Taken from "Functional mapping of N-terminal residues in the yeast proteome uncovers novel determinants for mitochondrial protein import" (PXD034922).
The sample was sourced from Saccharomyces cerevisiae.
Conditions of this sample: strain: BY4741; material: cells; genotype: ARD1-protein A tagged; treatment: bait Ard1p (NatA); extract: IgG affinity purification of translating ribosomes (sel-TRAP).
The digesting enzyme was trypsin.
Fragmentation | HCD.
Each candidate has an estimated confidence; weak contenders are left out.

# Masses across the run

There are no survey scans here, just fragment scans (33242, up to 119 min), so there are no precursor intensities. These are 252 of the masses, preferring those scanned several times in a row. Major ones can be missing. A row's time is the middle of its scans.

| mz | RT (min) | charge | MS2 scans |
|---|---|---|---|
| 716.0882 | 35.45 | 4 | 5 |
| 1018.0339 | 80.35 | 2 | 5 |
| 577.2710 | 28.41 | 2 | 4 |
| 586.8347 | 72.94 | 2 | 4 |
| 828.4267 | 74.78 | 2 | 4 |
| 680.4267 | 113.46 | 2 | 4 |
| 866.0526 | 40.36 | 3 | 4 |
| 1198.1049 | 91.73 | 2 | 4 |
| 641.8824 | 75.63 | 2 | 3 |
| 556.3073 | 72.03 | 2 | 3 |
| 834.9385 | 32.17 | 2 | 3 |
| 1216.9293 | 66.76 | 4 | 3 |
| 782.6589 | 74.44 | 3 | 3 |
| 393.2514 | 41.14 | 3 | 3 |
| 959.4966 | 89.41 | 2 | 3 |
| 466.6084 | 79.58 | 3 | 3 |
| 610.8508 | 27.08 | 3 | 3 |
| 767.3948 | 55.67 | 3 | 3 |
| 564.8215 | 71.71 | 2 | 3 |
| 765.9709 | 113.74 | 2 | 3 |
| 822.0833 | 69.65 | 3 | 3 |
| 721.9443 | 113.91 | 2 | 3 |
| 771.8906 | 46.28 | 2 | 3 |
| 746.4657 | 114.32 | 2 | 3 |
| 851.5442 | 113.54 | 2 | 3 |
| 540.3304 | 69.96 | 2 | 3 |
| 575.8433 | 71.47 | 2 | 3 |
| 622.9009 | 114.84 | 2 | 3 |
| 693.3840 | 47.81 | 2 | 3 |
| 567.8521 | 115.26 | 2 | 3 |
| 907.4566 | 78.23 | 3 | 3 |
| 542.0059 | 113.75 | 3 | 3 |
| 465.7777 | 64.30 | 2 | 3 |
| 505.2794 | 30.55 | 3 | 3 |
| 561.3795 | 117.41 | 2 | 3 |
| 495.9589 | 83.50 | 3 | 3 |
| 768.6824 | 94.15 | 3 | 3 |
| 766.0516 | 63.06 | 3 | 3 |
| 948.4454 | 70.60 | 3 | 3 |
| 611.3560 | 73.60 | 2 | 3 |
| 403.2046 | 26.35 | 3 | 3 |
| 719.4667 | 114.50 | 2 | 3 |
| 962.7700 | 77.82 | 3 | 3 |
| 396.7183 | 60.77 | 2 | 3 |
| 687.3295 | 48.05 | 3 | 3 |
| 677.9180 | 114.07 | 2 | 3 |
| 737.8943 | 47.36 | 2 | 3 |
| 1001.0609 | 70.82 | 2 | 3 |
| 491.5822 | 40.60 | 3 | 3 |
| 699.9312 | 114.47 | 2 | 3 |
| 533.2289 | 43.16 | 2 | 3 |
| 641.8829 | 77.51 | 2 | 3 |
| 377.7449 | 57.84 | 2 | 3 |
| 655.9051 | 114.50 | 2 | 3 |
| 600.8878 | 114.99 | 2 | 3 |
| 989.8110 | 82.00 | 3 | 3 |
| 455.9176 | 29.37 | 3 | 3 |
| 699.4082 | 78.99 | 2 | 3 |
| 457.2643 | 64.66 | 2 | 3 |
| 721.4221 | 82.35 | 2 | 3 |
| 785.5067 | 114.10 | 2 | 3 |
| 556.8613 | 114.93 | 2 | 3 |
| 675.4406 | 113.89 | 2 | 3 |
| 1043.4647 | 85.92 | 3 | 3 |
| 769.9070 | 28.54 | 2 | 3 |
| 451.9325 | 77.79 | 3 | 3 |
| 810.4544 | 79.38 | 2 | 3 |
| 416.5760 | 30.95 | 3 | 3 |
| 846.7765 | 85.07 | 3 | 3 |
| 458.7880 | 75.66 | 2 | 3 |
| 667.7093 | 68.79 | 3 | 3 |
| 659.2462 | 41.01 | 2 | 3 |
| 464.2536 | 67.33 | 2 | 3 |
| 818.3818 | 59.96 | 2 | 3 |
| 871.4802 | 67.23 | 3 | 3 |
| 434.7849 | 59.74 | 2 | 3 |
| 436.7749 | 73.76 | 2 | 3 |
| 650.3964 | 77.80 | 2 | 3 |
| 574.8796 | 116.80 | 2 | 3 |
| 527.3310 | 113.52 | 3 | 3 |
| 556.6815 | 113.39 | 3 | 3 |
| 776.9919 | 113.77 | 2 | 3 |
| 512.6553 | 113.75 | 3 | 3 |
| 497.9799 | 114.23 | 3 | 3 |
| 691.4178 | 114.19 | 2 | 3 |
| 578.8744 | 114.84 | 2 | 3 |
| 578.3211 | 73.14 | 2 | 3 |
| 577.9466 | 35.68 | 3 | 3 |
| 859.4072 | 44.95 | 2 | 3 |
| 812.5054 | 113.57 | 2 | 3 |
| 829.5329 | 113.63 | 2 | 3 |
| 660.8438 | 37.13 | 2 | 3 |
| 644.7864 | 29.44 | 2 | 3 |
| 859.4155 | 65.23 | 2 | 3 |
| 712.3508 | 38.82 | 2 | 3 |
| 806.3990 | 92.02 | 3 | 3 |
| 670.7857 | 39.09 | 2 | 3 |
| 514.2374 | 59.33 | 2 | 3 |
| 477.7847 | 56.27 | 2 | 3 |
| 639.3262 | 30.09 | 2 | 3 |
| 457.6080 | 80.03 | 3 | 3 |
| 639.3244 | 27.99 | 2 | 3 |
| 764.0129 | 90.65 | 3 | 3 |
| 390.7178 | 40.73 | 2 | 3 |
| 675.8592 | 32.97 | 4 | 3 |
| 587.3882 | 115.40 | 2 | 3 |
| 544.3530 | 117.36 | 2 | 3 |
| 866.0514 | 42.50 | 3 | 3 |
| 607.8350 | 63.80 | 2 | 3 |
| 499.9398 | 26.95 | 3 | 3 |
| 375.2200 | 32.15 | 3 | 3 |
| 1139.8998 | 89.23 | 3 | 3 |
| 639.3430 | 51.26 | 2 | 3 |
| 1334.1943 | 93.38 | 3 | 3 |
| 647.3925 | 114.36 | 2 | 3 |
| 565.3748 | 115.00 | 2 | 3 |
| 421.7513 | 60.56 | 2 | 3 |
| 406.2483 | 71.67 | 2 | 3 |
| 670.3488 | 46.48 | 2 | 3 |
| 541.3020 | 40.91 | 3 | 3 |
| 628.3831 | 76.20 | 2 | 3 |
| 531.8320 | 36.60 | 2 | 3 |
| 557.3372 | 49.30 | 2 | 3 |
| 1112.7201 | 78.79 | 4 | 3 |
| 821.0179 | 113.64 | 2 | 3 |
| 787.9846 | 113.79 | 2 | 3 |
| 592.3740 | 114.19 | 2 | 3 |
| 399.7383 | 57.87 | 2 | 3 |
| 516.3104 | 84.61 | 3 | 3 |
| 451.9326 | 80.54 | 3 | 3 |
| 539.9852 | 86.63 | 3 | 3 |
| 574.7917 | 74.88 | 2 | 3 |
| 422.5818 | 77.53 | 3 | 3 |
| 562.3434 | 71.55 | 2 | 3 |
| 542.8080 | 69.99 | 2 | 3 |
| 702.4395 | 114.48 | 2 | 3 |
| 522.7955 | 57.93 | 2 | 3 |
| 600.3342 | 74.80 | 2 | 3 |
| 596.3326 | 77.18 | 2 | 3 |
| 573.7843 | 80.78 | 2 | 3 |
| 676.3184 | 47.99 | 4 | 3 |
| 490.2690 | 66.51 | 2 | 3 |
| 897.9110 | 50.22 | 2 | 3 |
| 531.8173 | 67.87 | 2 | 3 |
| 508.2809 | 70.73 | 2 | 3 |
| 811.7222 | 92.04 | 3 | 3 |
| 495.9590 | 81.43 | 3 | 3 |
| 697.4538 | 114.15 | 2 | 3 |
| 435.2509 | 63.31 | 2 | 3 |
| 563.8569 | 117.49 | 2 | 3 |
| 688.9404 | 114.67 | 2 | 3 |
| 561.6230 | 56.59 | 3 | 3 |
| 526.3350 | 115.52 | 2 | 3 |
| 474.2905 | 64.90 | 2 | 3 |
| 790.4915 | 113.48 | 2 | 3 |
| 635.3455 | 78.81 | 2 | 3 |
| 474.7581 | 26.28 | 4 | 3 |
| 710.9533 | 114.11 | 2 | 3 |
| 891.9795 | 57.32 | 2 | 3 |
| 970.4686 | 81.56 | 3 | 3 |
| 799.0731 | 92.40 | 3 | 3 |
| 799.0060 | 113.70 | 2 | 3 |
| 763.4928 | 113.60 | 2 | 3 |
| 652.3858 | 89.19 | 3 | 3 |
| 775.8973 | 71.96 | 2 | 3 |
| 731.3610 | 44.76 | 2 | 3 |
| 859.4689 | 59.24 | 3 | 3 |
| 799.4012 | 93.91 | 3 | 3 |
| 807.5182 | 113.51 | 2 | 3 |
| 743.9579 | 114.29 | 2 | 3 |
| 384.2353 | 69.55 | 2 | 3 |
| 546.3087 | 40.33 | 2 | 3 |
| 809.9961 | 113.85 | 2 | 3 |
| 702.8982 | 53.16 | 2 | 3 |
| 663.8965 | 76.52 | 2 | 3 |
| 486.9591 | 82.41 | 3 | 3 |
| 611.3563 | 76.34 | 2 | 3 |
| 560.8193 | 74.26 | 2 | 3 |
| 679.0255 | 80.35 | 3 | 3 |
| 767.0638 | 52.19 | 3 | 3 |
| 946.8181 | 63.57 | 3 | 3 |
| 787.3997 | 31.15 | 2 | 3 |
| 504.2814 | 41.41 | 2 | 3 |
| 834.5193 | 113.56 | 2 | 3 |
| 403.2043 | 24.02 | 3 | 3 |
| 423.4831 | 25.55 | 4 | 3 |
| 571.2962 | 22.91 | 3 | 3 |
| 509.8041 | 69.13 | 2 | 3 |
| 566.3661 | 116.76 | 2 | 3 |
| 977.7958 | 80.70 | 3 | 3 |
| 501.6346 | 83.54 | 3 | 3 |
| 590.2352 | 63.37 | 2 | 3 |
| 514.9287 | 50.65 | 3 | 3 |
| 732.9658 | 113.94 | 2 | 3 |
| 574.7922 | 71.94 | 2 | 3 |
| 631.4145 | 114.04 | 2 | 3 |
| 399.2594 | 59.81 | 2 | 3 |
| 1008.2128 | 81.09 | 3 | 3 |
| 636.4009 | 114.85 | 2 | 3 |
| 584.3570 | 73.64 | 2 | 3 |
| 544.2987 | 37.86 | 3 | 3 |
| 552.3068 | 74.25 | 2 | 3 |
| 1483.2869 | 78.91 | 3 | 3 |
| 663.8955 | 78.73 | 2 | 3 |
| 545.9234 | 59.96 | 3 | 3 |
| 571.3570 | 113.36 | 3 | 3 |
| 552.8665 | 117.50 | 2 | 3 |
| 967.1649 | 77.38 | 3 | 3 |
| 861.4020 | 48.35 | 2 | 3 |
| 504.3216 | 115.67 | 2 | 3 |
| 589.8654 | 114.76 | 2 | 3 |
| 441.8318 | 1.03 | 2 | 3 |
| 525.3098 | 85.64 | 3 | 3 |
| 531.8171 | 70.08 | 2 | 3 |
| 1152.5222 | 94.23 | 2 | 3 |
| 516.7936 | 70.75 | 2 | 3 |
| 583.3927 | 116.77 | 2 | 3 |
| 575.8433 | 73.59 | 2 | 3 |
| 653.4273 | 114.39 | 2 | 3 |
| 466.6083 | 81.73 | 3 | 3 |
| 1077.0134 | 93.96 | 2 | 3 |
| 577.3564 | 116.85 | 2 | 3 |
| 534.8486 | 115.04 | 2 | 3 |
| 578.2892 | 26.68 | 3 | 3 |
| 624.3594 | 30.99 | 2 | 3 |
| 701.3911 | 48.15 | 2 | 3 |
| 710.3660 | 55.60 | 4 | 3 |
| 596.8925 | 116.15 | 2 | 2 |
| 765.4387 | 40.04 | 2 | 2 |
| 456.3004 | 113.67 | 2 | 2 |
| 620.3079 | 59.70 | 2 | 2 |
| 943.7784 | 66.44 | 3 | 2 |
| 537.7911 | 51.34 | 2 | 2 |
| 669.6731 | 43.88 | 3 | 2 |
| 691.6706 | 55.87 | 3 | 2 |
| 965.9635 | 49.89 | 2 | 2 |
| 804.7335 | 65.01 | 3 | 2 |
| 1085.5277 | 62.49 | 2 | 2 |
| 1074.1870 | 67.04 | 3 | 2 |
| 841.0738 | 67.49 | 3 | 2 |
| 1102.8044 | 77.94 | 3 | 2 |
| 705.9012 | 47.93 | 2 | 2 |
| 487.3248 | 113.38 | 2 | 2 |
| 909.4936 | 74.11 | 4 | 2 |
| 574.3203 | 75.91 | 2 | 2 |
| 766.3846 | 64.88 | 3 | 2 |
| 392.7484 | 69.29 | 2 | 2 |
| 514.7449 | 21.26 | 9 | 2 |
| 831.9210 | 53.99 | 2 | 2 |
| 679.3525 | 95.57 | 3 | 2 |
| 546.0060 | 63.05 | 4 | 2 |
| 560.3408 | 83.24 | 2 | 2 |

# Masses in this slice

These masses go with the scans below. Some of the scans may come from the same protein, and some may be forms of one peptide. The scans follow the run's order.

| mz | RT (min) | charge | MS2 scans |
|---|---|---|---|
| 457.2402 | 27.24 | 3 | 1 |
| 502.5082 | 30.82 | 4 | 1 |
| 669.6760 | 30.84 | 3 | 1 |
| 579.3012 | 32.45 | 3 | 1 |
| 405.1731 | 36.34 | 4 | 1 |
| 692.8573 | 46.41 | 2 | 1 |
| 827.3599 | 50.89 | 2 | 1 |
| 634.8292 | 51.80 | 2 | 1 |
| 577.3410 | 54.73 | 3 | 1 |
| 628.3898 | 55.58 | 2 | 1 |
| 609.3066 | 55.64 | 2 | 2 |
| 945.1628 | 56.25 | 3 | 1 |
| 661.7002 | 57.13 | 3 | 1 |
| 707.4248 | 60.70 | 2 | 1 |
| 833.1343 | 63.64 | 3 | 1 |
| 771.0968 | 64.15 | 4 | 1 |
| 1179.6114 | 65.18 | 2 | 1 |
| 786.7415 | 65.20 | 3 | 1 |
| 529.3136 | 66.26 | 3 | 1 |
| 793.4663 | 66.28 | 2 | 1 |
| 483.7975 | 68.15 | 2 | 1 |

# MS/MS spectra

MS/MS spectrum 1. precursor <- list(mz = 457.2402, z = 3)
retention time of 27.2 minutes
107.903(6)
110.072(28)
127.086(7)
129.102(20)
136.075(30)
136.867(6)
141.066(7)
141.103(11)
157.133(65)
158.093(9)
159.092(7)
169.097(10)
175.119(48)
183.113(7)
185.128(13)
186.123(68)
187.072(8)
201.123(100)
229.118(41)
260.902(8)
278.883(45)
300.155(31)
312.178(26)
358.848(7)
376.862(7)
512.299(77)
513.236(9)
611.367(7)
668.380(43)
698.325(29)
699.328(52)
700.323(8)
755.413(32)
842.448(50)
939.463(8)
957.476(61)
Matched peaks:
- 201.123: internal SI
- 512.299: y4
- 157.133: a2
- 957.476: y9
- 842.448: y8
- 175.119: y1
- 668.380: y6
- 229.118: internal DI
- 755.413: y7
- 300.155: b3
- 110.072: imm(H)
- 312.178: y2
- 185.128: b2
- 158.093: y1-NH3
- 187.072: internal AD
- 939.463: y9-H2O
- 183.113: internal SI-H2O
- 611.367: y5
Peptide call: IADIDSSGVSIHR (confidence 99%)

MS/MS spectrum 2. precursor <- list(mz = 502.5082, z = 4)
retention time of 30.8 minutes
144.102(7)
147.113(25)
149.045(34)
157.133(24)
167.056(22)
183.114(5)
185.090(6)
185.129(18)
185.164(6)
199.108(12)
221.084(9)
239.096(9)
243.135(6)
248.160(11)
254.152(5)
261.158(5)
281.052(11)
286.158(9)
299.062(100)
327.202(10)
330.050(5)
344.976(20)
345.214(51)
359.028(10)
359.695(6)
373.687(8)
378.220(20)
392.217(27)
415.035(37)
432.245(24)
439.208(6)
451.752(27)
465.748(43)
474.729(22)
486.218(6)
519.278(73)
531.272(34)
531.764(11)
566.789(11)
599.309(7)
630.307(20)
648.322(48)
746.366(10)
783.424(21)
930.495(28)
Matched peaks:
- 519.278: y5
- 345.214: y3
- 648.322: y6
- 465.748: b8²⁺
- 531.272: b9²⁺
- 930.495: b8
- 392.217: b7²⁺
- 147.113: y1
- 157.133: a2
- 432.245: y4
- 783.424: b7
- 630.307: y6-H2O
- 185.129: b2
- 199.108: internal PT
- 248.160: y2
- 566.789: b10²⁺
- 327.202: y3-H2O
- 599.309: internal PHHNI
- 243.135: internal LE
- 486.218: internal PHHN
- 261.158: internal IF
Peptide call: LAPHHNIFMANLESSPTK (confidence 99%)

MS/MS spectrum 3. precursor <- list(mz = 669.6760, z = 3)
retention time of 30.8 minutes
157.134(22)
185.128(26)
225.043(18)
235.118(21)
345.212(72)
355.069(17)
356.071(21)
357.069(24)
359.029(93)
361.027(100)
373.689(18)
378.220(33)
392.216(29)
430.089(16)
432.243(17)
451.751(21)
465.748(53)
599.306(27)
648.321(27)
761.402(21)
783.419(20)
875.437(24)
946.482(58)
Same neutral mass as scan 2, in a different charge state and at about the same time. Recurring here: scan 2's b2, b7, b7²⁺, b8²⁺, y3, y4 and y6.
Matched peaks:
- 345.212: y3
- 946.482: y9
- 465.748: b8²⁺
- 392.216: b7²⁺
- 599.306: internal PHHNI
- 648.321: y6
- 185.128: b2
- 875.437: y8
- 157.134: a2
- 761.402: y7
- 235.118: internal PH
- 783.419: b7
- 432.243: y4
Peptide call: LAPHHNIFMANLESSPTK (confidence 99%)

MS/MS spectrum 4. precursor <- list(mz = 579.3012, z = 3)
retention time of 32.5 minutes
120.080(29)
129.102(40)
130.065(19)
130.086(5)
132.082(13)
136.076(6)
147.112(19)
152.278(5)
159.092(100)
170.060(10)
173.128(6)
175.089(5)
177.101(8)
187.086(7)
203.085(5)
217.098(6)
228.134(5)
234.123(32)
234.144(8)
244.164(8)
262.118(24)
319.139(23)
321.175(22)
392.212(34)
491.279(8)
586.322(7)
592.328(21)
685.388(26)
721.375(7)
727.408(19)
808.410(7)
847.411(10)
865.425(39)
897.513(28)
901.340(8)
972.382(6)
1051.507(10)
Matched peaks:
- 159.092: imm(W)
- 129.102: y1-H2O
- 865.425: y9
- 392.212: y4
- 685.388: b6
- 321.175: y3
- 592.328: y6
- 147.112: y1
- 847.411: y9-H2O
- 1051.507: y10
- 491.279: y5
- 234.144: y2
- 586.322: b5
- 721.375: y7
- 808.410: y8
- 228.134: internal QV
- 130.086: y1-NH3
Peptide call: TKLDQVWGSETVASSK (confidence 99%)

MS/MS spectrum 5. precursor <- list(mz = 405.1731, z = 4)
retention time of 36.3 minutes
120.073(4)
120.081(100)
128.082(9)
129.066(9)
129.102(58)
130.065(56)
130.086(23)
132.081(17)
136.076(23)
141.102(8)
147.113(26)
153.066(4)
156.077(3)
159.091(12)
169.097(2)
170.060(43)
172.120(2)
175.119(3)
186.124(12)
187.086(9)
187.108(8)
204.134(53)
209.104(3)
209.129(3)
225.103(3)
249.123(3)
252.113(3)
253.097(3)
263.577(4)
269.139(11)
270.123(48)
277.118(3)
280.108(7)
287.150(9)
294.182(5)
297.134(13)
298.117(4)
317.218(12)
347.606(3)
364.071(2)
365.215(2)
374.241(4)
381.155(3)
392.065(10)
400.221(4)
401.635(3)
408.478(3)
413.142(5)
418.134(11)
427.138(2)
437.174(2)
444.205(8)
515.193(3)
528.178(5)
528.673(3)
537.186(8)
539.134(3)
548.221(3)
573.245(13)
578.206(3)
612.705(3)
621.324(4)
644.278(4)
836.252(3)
Matched peaks: no ion series assigned
Peptide call: not identified

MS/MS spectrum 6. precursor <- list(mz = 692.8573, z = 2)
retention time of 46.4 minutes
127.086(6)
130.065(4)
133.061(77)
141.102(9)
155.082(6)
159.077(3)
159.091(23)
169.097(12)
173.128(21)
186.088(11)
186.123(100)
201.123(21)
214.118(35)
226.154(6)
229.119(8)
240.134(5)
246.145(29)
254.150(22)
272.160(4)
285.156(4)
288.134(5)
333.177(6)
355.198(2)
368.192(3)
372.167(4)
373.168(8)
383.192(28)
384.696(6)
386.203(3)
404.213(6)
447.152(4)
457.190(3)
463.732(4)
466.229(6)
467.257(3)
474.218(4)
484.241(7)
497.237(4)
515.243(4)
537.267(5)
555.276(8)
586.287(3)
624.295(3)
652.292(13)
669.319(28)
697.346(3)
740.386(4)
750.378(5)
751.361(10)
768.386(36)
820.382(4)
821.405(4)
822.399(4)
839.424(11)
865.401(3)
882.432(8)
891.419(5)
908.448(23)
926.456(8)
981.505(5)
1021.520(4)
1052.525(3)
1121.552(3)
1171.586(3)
Matched peaks:
- 186.123: a2
- 133.061: y1
- 768.386: b8
- 214.118: b2
- 246.145: y2
- 383.192: internal PGVE
- 254.150: internal VPG
- 173.128: internal SL-CO
- 201.123: internal SL
- 186.088: internal AN
- 751.361: b8-NH3
- 229.119: y2-NH3
- 882.432: b9
- 555.276: internal PGVETA
- 484.241: internal PGVET
- 155.082: internal PG
- 127.086: internal PG-CO
- 404.213: y4
- 333.177: y3
- 981.505: b10
- 750.378: b8-H2O
- 285.156: internal ANV
- 272.160: internal ASL
- 1121.552: b12-H2O
- 159.077: internal AS
- 467.257: b5
- 1052.525: b11
- 697.346: b7
- 386.203: y4-H2O
- 1171.586: y12
- 865.401: b9-NH3
- 368.192: b4
Peptide call: NVPGVETANVASLN (confidence 99%)

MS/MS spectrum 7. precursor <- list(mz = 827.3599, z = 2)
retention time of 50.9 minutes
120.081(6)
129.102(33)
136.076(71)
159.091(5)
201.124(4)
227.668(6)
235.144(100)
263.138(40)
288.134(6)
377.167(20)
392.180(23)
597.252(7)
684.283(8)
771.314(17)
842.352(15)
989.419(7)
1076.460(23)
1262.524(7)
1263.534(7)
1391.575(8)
Matched peaks:
- 235.144: a2
- 136.076: imm(Y)
- 263.138: b2
- 1076.460: y10
- 392.180: b3
- 377.167: y3
- 771.314: y7
- 842.352: y8
- 1391.575: y12
- 684.283: y6
- 1263.534: y11+i
- 989.419: y9
- 1262.524: y11
- 597.252: y5
- 120.081: imm(F)
- 159.091: imm(W)
Peptide call: YVEWSFASSGYKDD (confidence 99%)

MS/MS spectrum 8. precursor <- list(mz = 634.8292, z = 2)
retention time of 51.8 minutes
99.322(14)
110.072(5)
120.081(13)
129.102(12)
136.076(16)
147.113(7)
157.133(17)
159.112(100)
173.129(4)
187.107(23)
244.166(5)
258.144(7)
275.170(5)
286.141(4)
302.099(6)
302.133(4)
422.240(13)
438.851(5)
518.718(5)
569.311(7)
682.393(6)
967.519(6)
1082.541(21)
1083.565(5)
Matched peaks:
- 159.112: a2
- 187.107: b2
- 1082.541: y9
- 120.081: imm(F)
- 422.240: y3
- 129.102: y1-H2O
- 147.113: y1
- 258.144: y2-NH3
- 569.311: y4
- 302.099: internal DGE
- 682.393: y5
- 967.519: y8
- 275.170: y2
- 302.133: b3
- 286.141: internal GEV
Peptide call: SVDGEVLFFQK (confidence 99%)

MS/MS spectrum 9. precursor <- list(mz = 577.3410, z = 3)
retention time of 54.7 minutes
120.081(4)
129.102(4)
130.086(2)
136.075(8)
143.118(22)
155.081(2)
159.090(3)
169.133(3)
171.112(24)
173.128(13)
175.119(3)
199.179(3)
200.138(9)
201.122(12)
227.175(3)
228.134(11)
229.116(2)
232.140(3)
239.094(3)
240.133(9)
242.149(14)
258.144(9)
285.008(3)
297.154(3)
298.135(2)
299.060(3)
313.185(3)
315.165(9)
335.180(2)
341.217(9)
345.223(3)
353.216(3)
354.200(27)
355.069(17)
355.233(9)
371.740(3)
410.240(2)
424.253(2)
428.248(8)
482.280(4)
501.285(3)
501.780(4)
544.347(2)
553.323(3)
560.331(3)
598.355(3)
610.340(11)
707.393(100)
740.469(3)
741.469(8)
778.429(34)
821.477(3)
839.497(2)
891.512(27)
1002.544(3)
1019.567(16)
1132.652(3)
Matched peaks:
- 707.393: y7
- 778.429: y8
- 891.512: y9
- 354.200: y7²⁺
- 171.112: b2
- 143.118: a2
- 1019.567: y10
- 242.149: internal LQ
- 173.128: internal SL-CO
- 201.122: internal SL
- 228.134: internal LN
- 610.340: y6
- 315.165: internal SLN
- 355.233: internal LLQ
- 258.144: b3
- 341.217: internal LNL
- 200.138: internal LN-CO
- 240.133: b3-H2O
- 428.248: internal SLNL
- 501.780: y10-NH3²⁺
- 482.280: y4
- 598.355: b6
- 553.323: y5
- 1132.652: y11
- 1002.544: y10-NH3
- 175.119: y1
- 313.185: internal QLA
- 232.140: y2
- 199.179: internal LL-CO
- 227.175: internal LL
- 297.154: internal APGA
- 353.216: b4-H2O
- 345.223: y3
- 155.081: internal PG
- 839.497: b8
- 410.240: internal QLAP
Peptide call: VASLNLLQLAPGAHLGR (confidence 99%)

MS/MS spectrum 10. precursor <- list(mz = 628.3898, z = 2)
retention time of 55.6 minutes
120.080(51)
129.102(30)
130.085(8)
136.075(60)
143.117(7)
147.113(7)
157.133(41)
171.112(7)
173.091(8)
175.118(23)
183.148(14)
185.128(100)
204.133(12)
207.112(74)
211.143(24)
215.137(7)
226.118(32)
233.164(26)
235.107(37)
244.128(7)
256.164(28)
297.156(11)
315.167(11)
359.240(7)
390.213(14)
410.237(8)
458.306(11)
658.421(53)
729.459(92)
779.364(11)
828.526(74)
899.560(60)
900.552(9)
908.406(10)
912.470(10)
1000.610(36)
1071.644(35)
Matched peaks:
- 185.128: b2
- 729.459: y7
- 828.526: y8
- 899.560: y9
- 658.421: y6
- 157.133: a2
- 1000.610: y10
- 1071.644: y11
- 226.118: internal AAT-H2O
- 256.164: b3
- 175.118: y1
- 315.167: internal AATA
- 458.306: y4
- 173.091: internal AT
- 410.237: b5-H2O
- 359.240: y3
- 244.128: internal AAT
- 171.112: internal AV
- 143.117: internal AV-CO
Peptide call: IAATAVASLVLAR (confidence 99%)

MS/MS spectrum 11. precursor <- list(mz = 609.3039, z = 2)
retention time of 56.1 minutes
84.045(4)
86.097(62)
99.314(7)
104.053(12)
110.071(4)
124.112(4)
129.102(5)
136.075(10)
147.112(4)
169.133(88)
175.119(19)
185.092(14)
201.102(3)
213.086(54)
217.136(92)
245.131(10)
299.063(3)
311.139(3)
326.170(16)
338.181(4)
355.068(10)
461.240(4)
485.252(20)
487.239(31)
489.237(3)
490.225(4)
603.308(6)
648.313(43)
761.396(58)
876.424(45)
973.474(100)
Matched peaks:
- 973.474: y7
- 217.136: a2
- 86.097: imm(L/I)
- 761.396: y5
- 213.086: internal PD
- 876.424: y6
- 648.313: y4
- 487.239: y7²⁺
- 485.252: y3
- 175.119: y1
- 326.170: internal PDL
- 185.092: internal PD-CO
- 104.053: imm(M)
- 245.131: b2
- 136.075: imm(Y)
- 338.181: y2
- 489.237: internal PDLY
- 311.139: internal YF
Peptide call: IMPDLYFYR (confidence 99%)

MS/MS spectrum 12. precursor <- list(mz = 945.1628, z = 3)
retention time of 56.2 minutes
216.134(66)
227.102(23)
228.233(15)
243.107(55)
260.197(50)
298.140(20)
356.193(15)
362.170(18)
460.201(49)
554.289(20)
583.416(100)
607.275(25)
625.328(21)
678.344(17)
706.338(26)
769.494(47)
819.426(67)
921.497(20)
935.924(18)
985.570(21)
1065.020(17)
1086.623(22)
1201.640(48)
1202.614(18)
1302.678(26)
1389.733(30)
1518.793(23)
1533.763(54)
Matched peaks:
- 583.416: y5
- 819.426: b7
- 216.134: b2
- 260.197: y2
- 460.201: b4
- 1201.640: y10
- 769.494: y6
- 1389.733: y12
- 1302.678: y11
- 706.338: b6
- 607.275: b5
- 227.102: internal PE
- 1086.623: y9
- 985.570: y8
- 298.140: internal PEA
- 362.170: internal DFV
- 678.344: b13-NH3²⁺
Peptide call: SKEDFVIKPEAAGASTDTSEWPLLLK via the M+1 peak (confidence 99%)

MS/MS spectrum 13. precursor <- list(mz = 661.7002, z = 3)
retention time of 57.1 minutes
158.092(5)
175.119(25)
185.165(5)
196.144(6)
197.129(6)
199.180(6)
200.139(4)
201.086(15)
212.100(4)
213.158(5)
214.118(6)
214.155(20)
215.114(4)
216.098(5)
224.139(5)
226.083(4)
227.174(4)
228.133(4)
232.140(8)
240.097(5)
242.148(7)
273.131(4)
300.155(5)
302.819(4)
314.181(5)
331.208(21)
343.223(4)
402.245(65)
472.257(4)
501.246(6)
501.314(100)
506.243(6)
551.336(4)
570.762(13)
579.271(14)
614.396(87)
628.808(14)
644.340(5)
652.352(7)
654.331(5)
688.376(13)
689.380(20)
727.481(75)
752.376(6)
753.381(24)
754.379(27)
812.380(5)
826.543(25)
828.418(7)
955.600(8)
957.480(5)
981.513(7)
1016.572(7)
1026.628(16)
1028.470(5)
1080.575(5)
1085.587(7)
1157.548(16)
Matched peaks:
- 501.314: y5
- 614.396: y6
- 727.481: y7
- 402.245: y4
- 826.543: y8
- 175.119: y1
- 331.208: y3
- 1026.628: y10
- 1157.548: b10
- 201.086: internal EA
- 628.808: b11²⁺
- 579.271: b10²⁺
- 570.762: b10-NH3²⁺
- 232.140: y2
- 955.600: y9
- 828.418: b7
- 199.180: internal LL-CO
- 506.243: b9-NH3²⁺
- 216.098: b2
- 185.165: internal VL-CO
- 314.181: y3-NH3
- 213.158: internal VL
- 300.155: internal AEV
- 158.092: y1-NH3
- 215.114: y2-NH3
- 227.174: internal LL
- 200.139: internal NL-CO
- 228.133: internal NL
Peptide call: TNKQENLEAEVLLVAVGR (confidence 99%)

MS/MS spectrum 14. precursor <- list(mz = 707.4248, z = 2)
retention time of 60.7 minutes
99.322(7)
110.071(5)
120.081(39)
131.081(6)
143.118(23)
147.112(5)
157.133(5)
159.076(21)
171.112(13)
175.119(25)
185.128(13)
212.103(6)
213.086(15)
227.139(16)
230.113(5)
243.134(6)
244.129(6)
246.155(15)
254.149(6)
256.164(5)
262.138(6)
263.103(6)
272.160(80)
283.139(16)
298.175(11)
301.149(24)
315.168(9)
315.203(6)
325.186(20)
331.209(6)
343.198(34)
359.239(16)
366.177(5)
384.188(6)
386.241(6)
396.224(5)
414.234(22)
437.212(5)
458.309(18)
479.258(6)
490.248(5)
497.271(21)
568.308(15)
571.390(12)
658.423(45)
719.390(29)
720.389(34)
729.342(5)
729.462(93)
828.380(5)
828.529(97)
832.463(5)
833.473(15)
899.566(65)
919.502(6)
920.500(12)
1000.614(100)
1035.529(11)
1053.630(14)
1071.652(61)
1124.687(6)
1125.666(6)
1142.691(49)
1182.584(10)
Against scan 10, the neutral mass is about 158.07 Da heavier. Recurring here: scan 10's y3, y4, y6, y7, y8, y9, y10 and y11. Moved by the same mass: that scan's b2 to 343.198 (b4 here), b3 to 414.234 (b5 here).
Matched peaks:
- 1000.614: y10
- 828.529: y8
- 729.462: y7
- 272.160: b3
- 899.566: y9
- 1071.652: y11
- 1142.691: y12
- 658.423: y6
- 343.198: b4
- 175.119: y1
- 143.118: internal AV-CO
- 414.234: b5
- 497.271: b6-H2O
- 159.076: b2
- 325.186: b4-H2O
- 458.309: y4
- 359.239: y3
- 246.155: y2
- 568.308: b7-H2O
- 185.128: internal AI
- 171.112: internal AV
- 571.390: y5
- 315.168: internal AATA
- 386.241: a5
- 315.203: a4
- 244.129: internal AAT
- 131.081: a2
- 1125.666: y12-NH3
- 254.149: b3-H2O
- 1124.687: y12-H2O
- 256.164: internal AIA
- 396.224: b5-H2O
- 157.133: internal AI-CO
Peptide call: SAIAATAVASLVLAR (confidence 99%)

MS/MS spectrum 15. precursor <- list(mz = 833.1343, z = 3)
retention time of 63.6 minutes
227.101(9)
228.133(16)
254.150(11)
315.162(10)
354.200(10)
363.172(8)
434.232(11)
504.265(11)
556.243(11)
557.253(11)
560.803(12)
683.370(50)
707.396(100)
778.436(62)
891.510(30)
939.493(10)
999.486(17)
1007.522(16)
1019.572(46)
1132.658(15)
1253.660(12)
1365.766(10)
Against scan 9, this peptide measures about 767.38 Da heavier. The peaks in common include that scan's y7, y7²⁺, y8, y9, y10 and y11.
Matched peaks:
- 707.396: y7
- 778.436: y8
- 1019.572: y10
- 891.510: y9
- 228.133: internal LN
- 1007.522: b11-H2O
- 1132.658: y11
- 254.150: b3
- 354.200: y7²⁺
Peptide call: VPGVETANVASLNLLQLAPGAHLGR (confidence 90%)

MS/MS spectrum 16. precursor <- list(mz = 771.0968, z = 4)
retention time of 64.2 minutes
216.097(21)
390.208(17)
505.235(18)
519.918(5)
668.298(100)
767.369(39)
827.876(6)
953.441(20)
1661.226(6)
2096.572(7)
Matched peaks:
- 668.298: y5
- 767.369: y6
- 216.097: b3
- 953.441: y7
- 505.235: y4
- 390.208: y3
Peptide call: SGALSENDNMVTLHDVMDAQWVYDNTR (confidence 60%) / none of these (confidence 40%)

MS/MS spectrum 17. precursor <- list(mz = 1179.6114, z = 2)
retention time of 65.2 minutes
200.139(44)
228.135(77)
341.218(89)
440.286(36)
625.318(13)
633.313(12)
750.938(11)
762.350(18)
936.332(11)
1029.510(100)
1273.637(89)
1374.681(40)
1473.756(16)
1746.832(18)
Matched peaks:
- 1029.510: y9
- 1273.637: y11
- 341.218: b3
- 228.135: b2
- 200.139: a2
- 1374.681: y12
- 440.286: b4
- 762.350: y6
- 1746.832: y16
- 1473.756: y13
- 625.318: internal PGIEID
- 633.313: y5
Peptide call: NIIVATGSEVTPFPGIEIDEEK (confidence 90%)

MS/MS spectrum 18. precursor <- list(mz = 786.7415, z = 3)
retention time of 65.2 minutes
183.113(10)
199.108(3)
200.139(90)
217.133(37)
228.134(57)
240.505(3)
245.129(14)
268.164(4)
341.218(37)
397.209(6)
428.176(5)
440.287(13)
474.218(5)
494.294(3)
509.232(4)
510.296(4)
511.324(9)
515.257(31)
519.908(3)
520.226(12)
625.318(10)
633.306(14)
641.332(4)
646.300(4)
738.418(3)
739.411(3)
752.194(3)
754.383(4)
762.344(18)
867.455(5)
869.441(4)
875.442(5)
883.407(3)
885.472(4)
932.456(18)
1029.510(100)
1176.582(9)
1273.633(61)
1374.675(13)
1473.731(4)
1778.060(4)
Same neutral mass as scan 17, in a different charge state and at about the same time. The peaks in common include scan 17's b3, b4, y5, y6, y9, y11, y12 and y13.
Matched peaks:
- 1029.510: y9
- 200.139: a2
- 1273.633: y11
- 228.134: b2
- 217.133: internal PF-CO
- 341.218: b3
- 515.257: y9²⁺
- 932.456: y8
- 762.344: y6
- 633.306: y5
- 245.129: internal PF
- 440.287: b4
- 1374.675: y12
- 520.226: y4
- 625.318: internal PGIEID
- 1176.582: y10
- 511.324: b5
- 397.209: internal PGIE
- 867.455: b9-H2O
- 875.442: y7
- 268.164: internal PGI
- 510.296: internal PGIEI
- 1473.731: y13
- 641.332: internal PFPGIE
- 885.472: b9
- 738.418: b8-H2O
- 494.294: b5-NH3
- 199.108: internal TP
Peptide call: NIIVATGSEVTPFPGIEIDEEK (confidence 99%)

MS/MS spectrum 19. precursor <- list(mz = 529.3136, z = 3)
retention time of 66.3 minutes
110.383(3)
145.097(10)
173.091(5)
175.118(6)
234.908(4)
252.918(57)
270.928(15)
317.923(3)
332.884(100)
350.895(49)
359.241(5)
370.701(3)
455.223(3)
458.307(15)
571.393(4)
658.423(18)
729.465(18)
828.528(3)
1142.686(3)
Relative to scan 14, the neutral mass is about 172.08 Da heavier. Recurring here: scan 14's y1, y3, y4, y5, y6, y7, y8 and y12.
Matched peaks:
- 729.465: y7
- 658.423: y6
- 458.307: y4
- 145.097: a2
- 175.118: y1
- 359.241: y3
- 173.091: b2
- 571.393: y5
- 828.528: y8
- 1142.686: y12
Peptide call: TASAIAATAVASLVLAR (confidence 99%)

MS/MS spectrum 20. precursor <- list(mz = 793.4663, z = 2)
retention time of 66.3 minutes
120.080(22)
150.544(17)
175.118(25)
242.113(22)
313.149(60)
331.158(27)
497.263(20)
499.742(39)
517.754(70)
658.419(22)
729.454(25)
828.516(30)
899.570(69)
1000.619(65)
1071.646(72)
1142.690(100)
Same neutral mass as scan 19, in a different charge state and at about the same time. Recurring here: that scan's y1, y6, y7, y8 and y12.
Matched peaks:
- 1142.690: y12
- 1071.646: y11
- 899.570: y9
- 1000.619: y10
- 313.149: b4-H2O
- 828.516: y8
- 331.158: b4
- 175.118: y1
- 729.454: y7
- 658.419: y6
- 242.113: b3-H2O
- 497.263: b6-H2O
Peptide call: TASAIAATAVASLVLAR (confidence 99%)

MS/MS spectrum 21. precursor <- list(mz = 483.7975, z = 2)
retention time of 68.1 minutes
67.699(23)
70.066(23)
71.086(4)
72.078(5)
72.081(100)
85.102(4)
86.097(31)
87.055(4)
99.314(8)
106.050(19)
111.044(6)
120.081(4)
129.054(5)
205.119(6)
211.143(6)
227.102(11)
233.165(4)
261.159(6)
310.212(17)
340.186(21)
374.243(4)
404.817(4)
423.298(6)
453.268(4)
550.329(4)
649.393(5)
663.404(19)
Matched peaks:
- 72.081: imm(V)
- 86.097: imm(L/I)
- 70.066: imm(P)
- 340.186: b3
- 106.050: y1
- 663.404: b6
- 310.212: internal PLV
- 227.102: internal PE
- 211.143: b2
- 423.298: internal IPLV
- 205.119: y2
- 649.393: internal PEIPLV
- 453.268: b4
- 550.329: b5
Peptide call: IPEIPLVVS (confidence 99%)

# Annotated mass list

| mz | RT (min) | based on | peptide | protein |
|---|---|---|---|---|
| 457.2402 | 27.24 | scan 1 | IADIDSSGVSIHR | SMC6 |
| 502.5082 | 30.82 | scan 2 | LAPHHNIFMANLESSPTK | SHE3 |
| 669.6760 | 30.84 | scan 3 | LAPHHNIFMANLESSPTK | SHE3 |
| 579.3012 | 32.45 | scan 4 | TKLDQVWGSETVASSK | RPL4A (or a close relative) |
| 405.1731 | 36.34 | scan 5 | unknown | - |
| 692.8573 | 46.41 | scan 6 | NVPGVETANVASLN | RPL4A (or a close relative) |
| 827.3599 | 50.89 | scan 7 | YVEWSFASSGYKDD | PPN1 |
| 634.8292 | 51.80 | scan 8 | SVDGEVLFFQK | TMA20 |
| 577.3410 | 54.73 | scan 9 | VASLNLLQLAPGAHLGR | RPL4A (or a close relative) |
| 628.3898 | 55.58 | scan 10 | IAATAVASLVLAR | RPL4A (or a close relative) |
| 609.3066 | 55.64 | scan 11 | IMPDLYFYR | RPS0B (or a close relative) |
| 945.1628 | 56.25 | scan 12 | SKEDFVIKPEAAGASTDTSEWPLLLK via the M+1 peak | CBF5 |
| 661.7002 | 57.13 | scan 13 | TNKQENLEAEVLLVAVGR | LPD1 |
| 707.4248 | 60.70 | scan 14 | SAIAATAVASLVLAR | RPL4A (or a close relative) |
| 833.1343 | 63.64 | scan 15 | VPGVETANVASLNLLQLAPGAHLGR | RPL4A (or a close relative) |
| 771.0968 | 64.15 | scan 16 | SGALSENDNMVTLHDVMDAQWVYDNTR (uncertain) | CBF5, if the peptide is right |
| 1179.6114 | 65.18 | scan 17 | NIIVATGSEVTPFPGIEIDEEK | LPD1 |
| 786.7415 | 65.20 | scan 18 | NIIVATGSEVTPFPGIEIDEEK | LPD1 |
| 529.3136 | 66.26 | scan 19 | TASAIAATAVASLVLAR | RPL4A (or a close relative) |
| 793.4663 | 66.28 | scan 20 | TASAIAATAVASLVLAR | RPL4A (or a close relative) |
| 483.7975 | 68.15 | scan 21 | IPEIPLVVS | RPL4A (or a close relative) |

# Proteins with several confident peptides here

- Scans 4, 6, 9, 10, 14, 15, 19, 20 and 21: 8 peptides of Large ribosomal subunit protein uL4A (RPL4A, P10664). These scans cover residues 122-138, 145-153, 221-246 and 256-271 of its 362 residues. Each could also come from a close relative.
- Scans 13, 17 and 18: 2 peptides of Dihydrolipoyl dehydrogenase, mitochondrial (LPD1, P09624). These scans cover residues 169-190 and 289-306 of its 499 residues.